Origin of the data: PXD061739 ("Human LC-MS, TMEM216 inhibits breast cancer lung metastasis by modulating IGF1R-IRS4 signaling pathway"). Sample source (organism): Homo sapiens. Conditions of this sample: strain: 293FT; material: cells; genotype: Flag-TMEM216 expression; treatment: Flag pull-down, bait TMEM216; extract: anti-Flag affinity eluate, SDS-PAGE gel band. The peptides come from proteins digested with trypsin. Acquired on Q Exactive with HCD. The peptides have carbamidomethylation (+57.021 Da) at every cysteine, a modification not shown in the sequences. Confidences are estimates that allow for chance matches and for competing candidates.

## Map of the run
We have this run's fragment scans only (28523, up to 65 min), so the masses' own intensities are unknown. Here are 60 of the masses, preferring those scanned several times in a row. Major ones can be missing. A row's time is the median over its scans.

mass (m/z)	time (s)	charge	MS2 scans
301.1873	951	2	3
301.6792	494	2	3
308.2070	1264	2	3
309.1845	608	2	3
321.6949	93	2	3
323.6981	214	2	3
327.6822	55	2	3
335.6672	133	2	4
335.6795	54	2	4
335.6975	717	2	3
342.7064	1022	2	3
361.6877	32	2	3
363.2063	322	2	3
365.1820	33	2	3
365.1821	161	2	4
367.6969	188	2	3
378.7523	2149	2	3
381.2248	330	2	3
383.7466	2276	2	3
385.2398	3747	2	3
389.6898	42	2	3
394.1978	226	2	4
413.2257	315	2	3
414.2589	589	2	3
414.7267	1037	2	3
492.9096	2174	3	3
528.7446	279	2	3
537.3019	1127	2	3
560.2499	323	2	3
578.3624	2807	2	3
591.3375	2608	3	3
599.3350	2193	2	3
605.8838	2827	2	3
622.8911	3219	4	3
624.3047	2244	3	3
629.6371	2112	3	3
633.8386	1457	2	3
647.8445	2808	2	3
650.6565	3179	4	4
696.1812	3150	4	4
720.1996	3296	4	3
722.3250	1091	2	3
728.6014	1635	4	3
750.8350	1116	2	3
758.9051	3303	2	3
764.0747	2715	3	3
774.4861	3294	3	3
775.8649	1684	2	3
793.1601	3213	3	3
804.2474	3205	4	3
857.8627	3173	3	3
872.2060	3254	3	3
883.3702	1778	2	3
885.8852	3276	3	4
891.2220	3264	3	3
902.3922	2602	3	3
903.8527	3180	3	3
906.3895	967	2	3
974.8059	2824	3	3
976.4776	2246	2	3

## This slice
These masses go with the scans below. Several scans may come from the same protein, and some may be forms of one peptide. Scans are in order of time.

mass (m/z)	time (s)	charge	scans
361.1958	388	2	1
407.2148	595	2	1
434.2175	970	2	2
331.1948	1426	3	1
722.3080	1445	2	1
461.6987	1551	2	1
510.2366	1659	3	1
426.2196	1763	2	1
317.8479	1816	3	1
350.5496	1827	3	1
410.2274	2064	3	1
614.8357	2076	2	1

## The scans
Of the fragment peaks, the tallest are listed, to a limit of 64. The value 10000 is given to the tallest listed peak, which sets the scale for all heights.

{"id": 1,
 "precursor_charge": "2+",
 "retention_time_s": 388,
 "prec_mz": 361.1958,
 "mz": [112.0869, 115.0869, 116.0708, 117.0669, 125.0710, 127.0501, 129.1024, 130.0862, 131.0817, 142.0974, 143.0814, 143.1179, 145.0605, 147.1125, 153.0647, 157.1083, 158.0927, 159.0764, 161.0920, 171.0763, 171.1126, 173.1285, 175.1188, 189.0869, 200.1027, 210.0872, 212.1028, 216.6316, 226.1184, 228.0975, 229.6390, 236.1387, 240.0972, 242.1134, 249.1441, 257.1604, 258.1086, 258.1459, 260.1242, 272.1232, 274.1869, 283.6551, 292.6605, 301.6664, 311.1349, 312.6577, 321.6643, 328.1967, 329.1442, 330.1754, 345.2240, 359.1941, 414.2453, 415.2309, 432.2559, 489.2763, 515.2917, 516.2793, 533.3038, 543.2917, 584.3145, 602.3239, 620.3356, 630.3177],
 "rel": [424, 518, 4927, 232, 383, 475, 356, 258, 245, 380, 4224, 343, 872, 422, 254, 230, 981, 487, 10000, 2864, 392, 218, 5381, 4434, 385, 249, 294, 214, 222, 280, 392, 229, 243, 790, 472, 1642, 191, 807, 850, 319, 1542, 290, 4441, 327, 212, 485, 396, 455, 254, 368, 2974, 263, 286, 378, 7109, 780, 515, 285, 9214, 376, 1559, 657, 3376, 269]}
Explained peaks:
a2+	161.0920
y5+	533.3038
y4+	432.2559
y1+	175.1188
b2+	189.0869
y6+	620.3356
y3+	345.2240
b2-H2O+	171.0763
y2-NH3+	257.1604
y2+	274.1869
y1-NH3+	158.0927
TSA internal	260.1242
SAV internal	258.1459
TSA-H2O internal	242.1134
y6-H2O+	602.3239
y5-H2O+	515.2917
SA internal	159.0764
y3-NH3+	328.1967
imm(R-NH3)	112.0869
AV internal	171.1126
y4-NH3+	415.2309
AV-CO internal	143.1179
y6-H2O++	301.6664
b3-H2O+	272.1232
y4-H2O+	414.2453
y5-NH3+	516.2793
TSAV internal	359.1941
SA-CO internal	131.0817
y1-H2O+	157.1083
y4++	216.6316
Candidate sequences:
- TSTSAVR (99%)

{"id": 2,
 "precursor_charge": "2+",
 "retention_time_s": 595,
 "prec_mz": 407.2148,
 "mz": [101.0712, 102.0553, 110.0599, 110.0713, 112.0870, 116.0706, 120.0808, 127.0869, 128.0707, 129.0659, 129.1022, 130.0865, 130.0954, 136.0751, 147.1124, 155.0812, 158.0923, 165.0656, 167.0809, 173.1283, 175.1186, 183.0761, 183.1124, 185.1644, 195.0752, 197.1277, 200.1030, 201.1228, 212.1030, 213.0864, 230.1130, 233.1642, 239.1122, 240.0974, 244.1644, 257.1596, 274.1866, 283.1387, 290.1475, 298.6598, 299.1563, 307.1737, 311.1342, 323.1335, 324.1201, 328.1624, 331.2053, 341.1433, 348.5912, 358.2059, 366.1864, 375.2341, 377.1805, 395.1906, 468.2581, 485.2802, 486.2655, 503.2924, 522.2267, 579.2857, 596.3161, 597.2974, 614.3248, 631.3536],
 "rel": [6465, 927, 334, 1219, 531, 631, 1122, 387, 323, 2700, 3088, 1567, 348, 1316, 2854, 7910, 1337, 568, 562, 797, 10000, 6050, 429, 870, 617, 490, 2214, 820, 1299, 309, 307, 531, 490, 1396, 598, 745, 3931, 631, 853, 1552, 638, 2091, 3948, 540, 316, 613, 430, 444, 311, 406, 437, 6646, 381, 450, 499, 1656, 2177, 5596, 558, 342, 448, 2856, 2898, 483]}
Explained peaks:
y1+	175.1186
a2+	155.0812
y3+	375.2341
imm(Q)	101.0712
b2+	183.0761
y4+	503.2924
b3+	311.1342
y2+	274.1866
y5-NH3+	614.3248
AQ internal	200.1030
y4-NH3+	486.2655
y5-H2O++	307.1737
y4-H2O+	485.2802
y1-NH3+	158.0923
QT-H2O internal	212.1030
TV internal	201.1228
TV-CO internal	173.1283
y2-NH3+	257.1596
a3+	283.1387
AQQ internal	328.1624
b2-H2O+	165.0656
b5-H2O+	522.2267
imm(R-NH3)	112.0870
y5+	631.3536
TV-H2O internal	183.1124
y3-NH3+	358.2059
QT internal	230.1130
Candidate sequences:
- [Gln->pyro-Glu]-QAQQTVR (99%)

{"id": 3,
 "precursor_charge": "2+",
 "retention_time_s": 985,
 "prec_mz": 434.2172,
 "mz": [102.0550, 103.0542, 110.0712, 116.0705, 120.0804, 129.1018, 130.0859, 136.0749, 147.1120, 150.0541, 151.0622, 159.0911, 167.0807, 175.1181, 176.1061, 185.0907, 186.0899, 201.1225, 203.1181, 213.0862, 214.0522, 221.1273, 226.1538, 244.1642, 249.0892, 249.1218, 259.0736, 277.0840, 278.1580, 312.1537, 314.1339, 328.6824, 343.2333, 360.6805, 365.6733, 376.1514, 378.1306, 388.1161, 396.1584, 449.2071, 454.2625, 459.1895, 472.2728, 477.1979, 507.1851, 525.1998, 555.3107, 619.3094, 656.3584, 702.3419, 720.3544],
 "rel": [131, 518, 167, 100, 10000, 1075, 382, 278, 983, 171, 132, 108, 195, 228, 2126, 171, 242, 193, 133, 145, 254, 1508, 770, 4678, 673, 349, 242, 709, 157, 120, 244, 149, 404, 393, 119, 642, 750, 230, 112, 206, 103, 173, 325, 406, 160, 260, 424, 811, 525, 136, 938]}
Explained peaks:
imm(F)	120.0804
y2+	244.1642
a2+	221.1273
y1-H2O+	129.1018
y1+	147.1120
y6+	720.3544
y5+	619.3094
y2-H2O+	226.1538
TM[Oxidation]E internal	378.1306
M[Oxidation]E internal	277.0840
TM[Oxidation] internal	249.0892
M[Oxidation]EV internal	376.1514
y6-CH4SO+	656.3584
y5-CH4SO+	555.3107
TM[Oxidation]EV internal	477.1979
y3+	343.2333
y6++	360.6805
y1-NH3+	130.0859
b2+	249.1218
y4+	472.2728
b4+	525.1998
M[Oxidation]E-H2O internal	259.0736
b4-H2O+	507.1851
y6-CH4SO++	328.6824
y6-H2O+	702.3419
imm(E)	102.0550
b3+	396.1584
y4-H2O+	454.2625
Candidate sequences:
- FTM[Oxidation]EVPK (99%)

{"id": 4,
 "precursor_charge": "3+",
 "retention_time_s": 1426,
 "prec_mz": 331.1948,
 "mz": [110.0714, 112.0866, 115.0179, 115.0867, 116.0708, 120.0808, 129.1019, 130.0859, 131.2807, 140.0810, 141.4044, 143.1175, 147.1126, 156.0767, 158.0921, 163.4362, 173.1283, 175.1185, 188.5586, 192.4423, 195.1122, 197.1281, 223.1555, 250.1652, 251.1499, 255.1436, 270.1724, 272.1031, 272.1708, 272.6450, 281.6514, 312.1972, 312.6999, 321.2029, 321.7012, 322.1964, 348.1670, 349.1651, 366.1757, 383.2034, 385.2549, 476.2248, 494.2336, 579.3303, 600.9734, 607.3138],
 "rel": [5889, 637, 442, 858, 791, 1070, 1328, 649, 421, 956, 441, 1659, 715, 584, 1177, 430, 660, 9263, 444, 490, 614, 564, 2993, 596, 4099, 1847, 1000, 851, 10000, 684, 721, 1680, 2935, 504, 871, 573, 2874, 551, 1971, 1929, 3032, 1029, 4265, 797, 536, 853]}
Explained peaks:
y2+	272.1708
y1+	175.1185
imm(H)	110.0714
b4+	494.2336
b2+	251.1499
y3+	385.2549
a2+	223.1555
b3-H2O+	348.1670
b3+	366.1757
y2-NH3+	255.1436
y1-NH3+	158.0921
b4-H2O+	476.2248
b5+	607.3138
imm(R-NH3)	112.0866
Candidate sequences:
- HLDQIIPR (99%)

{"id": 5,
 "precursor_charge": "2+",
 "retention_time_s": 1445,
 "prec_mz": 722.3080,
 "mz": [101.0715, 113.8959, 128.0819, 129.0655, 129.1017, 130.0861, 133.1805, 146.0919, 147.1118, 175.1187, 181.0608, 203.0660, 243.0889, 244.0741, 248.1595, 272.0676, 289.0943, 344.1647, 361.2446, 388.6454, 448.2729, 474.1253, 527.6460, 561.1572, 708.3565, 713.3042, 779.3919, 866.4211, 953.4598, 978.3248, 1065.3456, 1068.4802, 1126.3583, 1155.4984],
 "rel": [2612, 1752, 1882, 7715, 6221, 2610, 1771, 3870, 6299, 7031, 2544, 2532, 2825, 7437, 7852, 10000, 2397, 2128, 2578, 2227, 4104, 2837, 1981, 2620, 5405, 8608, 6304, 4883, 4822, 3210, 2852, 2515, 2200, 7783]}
Explained peaks:
b2-NH3+	272.0676
p-H2O++	713.3042
y2+	248.1595
y11+	1155.4984
y7+	779.3919
y1+	147.1118
y1-H2O+	129.1017
y6+	708.3565
y8+	866.4211
y9+	953.4598
y4+	448.2729
b9-H2O+	978.3248
b10-H2O+	1065.3456
b4-NH3+	474.1253
b5-NH3+	561.1572
a1+	101.0715
y1-NH3+	130.0861
y3+	361.2446
SD internal	203.0660
y10+	1068.4802
b2+	289.0943
Candidate sequences:
- QCSDSSAMESLTK (99%)

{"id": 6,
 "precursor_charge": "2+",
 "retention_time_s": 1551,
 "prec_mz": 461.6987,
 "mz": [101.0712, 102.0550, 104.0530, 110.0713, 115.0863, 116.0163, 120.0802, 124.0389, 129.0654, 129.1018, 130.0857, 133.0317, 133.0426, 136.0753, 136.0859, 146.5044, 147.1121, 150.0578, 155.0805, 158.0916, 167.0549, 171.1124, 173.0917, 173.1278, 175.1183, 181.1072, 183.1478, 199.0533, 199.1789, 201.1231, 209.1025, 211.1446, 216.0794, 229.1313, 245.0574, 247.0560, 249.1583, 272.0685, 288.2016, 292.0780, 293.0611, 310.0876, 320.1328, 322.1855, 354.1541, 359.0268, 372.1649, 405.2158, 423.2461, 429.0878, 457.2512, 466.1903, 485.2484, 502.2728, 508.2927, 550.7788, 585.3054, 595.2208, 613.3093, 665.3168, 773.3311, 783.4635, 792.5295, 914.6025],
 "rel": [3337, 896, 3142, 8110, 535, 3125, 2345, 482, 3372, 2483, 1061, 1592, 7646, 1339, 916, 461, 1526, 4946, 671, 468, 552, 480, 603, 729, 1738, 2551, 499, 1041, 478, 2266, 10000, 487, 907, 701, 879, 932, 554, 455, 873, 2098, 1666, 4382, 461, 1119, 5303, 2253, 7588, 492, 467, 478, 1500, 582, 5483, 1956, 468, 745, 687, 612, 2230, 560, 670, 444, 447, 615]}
Explained peaks:
b2+	209.1025
imm(H)	110.0713
imm(C(cam))	133.0426
b3+	372.1649
b4+	485.2484
b3-H2O+	354.1541
y1+	150.0578
y2+	310.0876
imm(Q)	101.0712
imm(M)	104.0530
a2+	181.1072
b5+	613.3093
y2-H2O+	292.0780
a4+	457.2512
imm(Y)	136.0753
b6+	773.3311
Candidate sequences:
- HAYLQCM (95%)

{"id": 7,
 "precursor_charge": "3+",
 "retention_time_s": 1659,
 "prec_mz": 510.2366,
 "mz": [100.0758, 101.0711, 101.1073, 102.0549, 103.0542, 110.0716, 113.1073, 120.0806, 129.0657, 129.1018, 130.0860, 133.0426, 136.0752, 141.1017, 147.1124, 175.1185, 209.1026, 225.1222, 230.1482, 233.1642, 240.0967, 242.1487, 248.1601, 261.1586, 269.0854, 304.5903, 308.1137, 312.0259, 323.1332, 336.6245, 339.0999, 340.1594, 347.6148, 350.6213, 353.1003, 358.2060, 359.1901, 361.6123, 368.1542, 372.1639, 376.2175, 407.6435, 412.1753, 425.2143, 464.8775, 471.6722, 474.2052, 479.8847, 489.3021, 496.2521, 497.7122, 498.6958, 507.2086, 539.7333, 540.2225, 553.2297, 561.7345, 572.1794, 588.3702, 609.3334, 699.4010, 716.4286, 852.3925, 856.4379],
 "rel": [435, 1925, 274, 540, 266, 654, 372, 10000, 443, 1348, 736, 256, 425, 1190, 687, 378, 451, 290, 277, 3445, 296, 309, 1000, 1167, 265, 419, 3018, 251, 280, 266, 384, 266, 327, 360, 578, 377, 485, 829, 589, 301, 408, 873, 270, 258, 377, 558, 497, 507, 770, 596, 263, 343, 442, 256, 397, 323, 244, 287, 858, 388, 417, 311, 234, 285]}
Explained peaks:
imm(Q)	101.0711
imm(H)	110.0716
y4+	496.2521
b2+	209.1026
imm(Y)	136.0752
y5+	609.3334
y1+	175.1185
b3+	372.1639
y3+	425.2143
imm(C(cam))	133.0426
Candidate sequences:
- HAYLQCM[Oxidation]LASYR (90%)

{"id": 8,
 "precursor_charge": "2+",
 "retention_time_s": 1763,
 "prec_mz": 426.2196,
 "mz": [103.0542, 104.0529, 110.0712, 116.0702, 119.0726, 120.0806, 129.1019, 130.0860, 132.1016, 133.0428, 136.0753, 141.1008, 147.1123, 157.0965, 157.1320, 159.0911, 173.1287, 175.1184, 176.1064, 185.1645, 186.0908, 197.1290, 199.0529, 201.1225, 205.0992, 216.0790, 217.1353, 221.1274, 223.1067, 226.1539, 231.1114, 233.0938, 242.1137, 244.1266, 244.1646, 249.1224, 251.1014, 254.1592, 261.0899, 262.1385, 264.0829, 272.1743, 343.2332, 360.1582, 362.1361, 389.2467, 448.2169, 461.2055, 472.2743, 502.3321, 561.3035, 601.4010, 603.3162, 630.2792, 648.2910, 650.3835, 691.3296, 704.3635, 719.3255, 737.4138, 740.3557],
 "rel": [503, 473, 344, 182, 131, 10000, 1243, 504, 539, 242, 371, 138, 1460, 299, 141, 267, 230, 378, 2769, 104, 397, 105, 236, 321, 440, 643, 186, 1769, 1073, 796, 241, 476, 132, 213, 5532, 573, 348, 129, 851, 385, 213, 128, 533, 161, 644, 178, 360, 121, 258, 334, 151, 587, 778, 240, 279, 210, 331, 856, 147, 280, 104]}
Compared with scan 3, this peptide measures about 16.00 Da lighter. Recurring here: scan 3's b2+, y1+, y2+, y3+ and y4+. Moved by the same mass: scan 3's y5+ to 603.3162, y6+ to 704.3635.
Explained peaks:
imm(F)	120.0806
y2+	244.1646
a2+	221.1274
y1+	147.1123
y1-H2O+	129.1019
y6+	704.3635
ME internal	261.0899
y2-H2O+	226.1539
y5+	603.3162
TME internal	362.1361
b2+	249.1224
y3+	343.2332
y1-NH3+	130.0860
TM internal	233.0938
imm(M)	104.0529
TM-CO internal	205.0992
y4+	472.2743
b2-H2O+	231.1114
MEV internal	360.1582
TMEV internal	461.2055
VP internal	197.1290
Candidate sequences:
- FTMEVPK (99%)

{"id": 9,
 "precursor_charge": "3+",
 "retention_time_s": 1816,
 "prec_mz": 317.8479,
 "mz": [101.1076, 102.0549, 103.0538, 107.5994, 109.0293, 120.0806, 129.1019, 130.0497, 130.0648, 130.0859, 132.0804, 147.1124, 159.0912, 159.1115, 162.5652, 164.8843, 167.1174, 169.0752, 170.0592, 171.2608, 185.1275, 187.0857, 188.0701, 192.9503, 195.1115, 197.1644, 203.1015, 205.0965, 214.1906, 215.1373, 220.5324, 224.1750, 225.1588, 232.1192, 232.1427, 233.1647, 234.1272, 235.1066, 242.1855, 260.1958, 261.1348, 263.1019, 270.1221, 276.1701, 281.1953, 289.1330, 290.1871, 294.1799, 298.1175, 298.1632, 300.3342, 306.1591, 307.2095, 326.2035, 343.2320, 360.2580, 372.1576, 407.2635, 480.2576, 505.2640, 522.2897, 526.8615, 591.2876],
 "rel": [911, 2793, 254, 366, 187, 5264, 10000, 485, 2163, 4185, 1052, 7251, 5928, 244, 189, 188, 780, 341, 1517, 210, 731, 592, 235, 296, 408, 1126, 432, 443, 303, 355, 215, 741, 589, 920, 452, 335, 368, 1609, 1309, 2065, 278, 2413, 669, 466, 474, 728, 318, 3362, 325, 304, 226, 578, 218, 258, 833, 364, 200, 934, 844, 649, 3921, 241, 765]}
Explained peaks:
y1-H2O+	129.1019
y1+	147.1124
imm(W)	159.0912
imm(F)	120.0806
y1-NH3+	130.0859
y2+	294.1799
imm(E)	102.0549
b2+	242.1855
y3-NH3++	232.1192
a1+	101.1076
y3+	480.2576
b3+	343.2320
y4-H2O+	591.2876
b2-H2O+	224.1750
b2-NH3+	225.1588
y2-H2O+	276.1701
LT internal	215.1373
a2+	214.1906
b3-NH3+	326.2035
Candidate sequences:
- KLTEWFK (95%)

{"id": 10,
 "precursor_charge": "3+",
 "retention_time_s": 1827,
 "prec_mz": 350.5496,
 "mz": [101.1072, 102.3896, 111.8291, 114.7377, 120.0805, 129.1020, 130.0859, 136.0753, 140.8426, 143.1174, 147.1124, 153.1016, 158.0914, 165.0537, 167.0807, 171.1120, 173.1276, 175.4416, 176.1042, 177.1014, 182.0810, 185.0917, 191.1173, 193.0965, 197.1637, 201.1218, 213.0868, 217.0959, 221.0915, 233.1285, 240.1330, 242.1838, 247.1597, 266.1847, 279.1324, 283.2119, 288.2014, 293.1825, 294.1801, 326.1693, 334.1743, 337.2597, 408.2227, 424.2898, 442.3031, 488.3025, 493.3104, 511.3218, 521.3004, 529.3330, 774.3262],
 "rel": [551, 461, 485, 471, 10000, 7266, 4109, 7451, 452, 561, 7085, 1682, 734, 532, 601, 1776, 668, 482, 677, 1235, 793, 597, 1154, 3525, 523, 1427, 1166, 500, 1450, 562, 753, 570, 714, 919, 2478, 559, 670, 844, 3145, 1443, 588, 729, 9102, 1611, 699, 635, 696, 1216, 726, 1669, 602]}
Explained peaks:
imm(F)	120.0805
y4+	408.2227
y1-H2O+	129.1020
y1+	147.1124
y1-NH3+	130.0859
y2+	294.1801
LG internal	171.1120
b5+	529.3330
b4-H2O+	424.2898
LS internal	201.1218
b5-H2O+	511.3218
b3-H2O+	337.2597
b4+	442.3031
y3++	176.1042
LS-CO internal	173.1276
y3-NH3+	334.1743
b2+	242.1838
LG-CO internal	143.1174
a1+	101.1072
Candidate sequences:
- KLLSSLGGFK (99%)

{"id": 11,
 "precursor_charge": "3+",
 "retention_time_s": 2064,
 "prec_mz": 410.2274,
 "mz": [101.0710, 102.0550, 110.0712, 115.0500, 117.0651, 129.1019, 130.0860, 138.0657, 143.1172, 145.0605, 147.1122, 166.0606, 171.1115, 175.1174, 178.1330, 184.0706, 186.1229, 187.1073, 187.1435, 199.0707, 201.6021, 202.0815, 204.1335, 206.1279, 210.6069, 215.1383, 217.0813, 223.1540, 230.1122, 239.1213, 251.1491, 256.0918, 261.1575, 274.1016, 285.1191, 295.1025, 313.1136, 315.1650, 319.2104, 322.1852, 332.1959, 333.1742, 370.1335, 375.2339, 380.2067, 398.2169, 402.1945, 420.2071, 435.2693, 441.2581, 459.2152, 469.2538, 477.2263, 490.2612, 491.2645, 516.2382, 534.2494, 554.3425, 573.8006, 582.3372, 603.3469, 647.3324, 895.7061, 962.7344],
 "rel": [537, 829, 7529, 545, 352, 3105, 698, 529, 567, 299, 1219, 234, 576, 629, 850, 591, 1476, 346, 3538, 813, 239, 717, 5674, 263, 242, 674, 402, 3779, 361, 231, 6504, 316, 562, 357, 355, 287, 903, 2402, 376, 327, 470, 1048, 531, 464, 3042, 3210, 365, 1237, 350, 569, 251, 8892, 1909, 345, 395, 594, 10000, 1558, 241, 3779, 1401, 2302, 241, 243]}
Explained peaks:
y6+	534.2494
b4+	469.2538
imm(H)	110.0712
b2+	251.1491
y2+	204.1335
a2+	223.1540
b5+	582.3372
b3+	398.2169
y1-H2O+	129.1019
b3-H2O+	380.2067
y3-H2O+	315.1650
y7+	647.3324
y5+	477.2263
a5+	554.3425
y2-H2O+	186.1229
y4+	420.2071
y1+	147.1122
y3+	333.1742
imm(E)	102.0550
SE-H2O internal	199.0707
GGS internal	202.0815
y1-NH3+	130.0860
y6-H2O+	516.2382
GGS-H2O internal	184.0706
LG internal	171.1115
a4+	441.2581
LG-CO internal	143.1172
LF internal	261.1575
GG internal	115.0500
LFA internal	332.1959
SE internal	217.0813
y4-H2O+	402.1945
y5-H2O++	230.1122
GSE internal	274.1016
GS-CO internal	117.0651
y2-NH3+	187.1073
GSE-H2O internal	256.0918
GS internal	145.0605
y5-H2O+	459.2152
y4++	210.6069
y4-H2O++	201.6021
Candidate sequences:
- HLFAILGGSEGK (99%)

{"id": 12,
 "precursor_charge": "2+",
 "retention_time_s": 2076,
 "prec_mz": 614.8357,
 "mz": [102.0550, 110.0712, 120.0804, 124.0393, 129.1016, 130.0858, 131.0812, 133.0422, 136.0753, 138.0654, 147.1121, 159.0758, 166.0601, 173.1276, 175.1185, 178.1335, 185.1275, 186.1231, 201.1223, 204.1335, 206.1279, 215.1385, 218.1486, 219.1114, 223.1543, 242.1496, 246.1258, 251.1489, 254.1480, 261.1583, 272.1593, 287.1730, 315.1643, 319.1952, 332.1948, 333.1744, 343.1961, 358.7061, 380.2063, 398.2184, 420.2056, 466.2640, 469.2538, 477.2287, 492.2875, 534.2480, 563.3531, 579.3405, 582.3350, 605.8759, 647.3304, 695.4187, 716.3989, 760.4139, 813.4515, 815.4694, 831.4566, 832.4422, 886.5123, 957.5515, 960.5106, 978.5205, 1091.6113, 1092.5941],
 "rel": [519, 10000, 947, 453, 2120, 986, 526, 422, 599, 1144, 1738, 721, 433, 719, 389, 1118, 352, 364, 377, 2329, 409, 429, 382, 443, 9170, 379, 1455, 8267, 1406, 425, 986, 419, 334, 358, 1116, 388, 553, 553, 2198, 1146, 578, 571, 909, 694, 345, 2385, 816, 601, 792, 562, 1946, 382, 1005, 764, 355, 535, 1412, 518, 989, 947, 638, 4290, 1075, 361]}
Same neutral mass as scan 11, at another charge and at about the same time. Recurring here: that scan's b5+, y1+, y2+, y3+, y4+, y5+, y6+ and y7+.
Explained peaks:
imm(H)	110.0712
a2+	223.1543
b2+	251.1489
y10+	978.5205
y6+	534.2480
y2+	204.1335
b3-H2O+	380.2063
y1-H2O+	129.1016
y7+	647.3304
y1+	147.1121
y9+	831.4566
b3+	398.2184
LFA internal	332.1948
y11+	1091.6113
y1-NH3+	130.0858
imm(F)	120.0804
b4+	469.2538
b5+	582.3350
y8+	760.4139
y5+	477.2287
y10-H2O+	960.5106
y4+	420.2056
imm(E)	102.0550
FA internal	219.1114
LF internal	261.1583
y3+	333.1744
b6+	695.4187
y2-H2O+	186.1231
y9-H2O+	813.4515
AI internal	185.1275
y3-H2O+	315.1643
Candidate sequences:
- HLFAILGGSEGK (99%)
Further peaks fit a co-eluting peptide: ASLAAVHLFTAK [z=2] - b2+ 159.0758, y2+ 218.1486, b3+ 272.1593, y3+ 319.1952, b4+ 343.1961, y4+ 466.2640, y7+ 815.4694, y8+ 886.5123, y9+ 957.5515

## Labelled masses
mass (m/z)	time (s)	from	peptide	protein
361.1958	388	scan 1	TSTSAVR	GCN1
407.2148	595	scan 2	[Gln->pyro-Glu]-QAQQTVR	GCN1
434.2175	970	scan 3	FTM[Oxidation]EVPK	GCN1
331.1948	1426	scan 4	HLDQIIPR	GCN1
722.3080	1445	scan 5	QCSDSSAMESLTK	GCN1
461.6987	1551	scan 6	HAYLQCM	GCN1
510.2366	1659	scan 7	HAYLQCM[Oxidation]LASYR	GCN1
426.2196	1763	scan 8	FTMEVPK	GCN1
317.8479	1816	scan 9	KLTEWFK	GCN1
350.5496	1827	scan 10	KLLSSLGGFK	GCN1
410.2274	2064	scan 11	HLFAILGGSEGK	GCN1
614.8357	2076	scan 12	HLFAILGGSEGK	GCN1

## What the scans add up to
- Scans 1, 2, 3, 4, 5, 6, 7, 8, 9, 10, 11 and 12: 10 peptides of Stalled ribosome sensor GCN1 (GCN1, Q92616). These scans cover residues 328-352, 417-430, 437-455, 583-599 and 705-712 of its 2671 residues.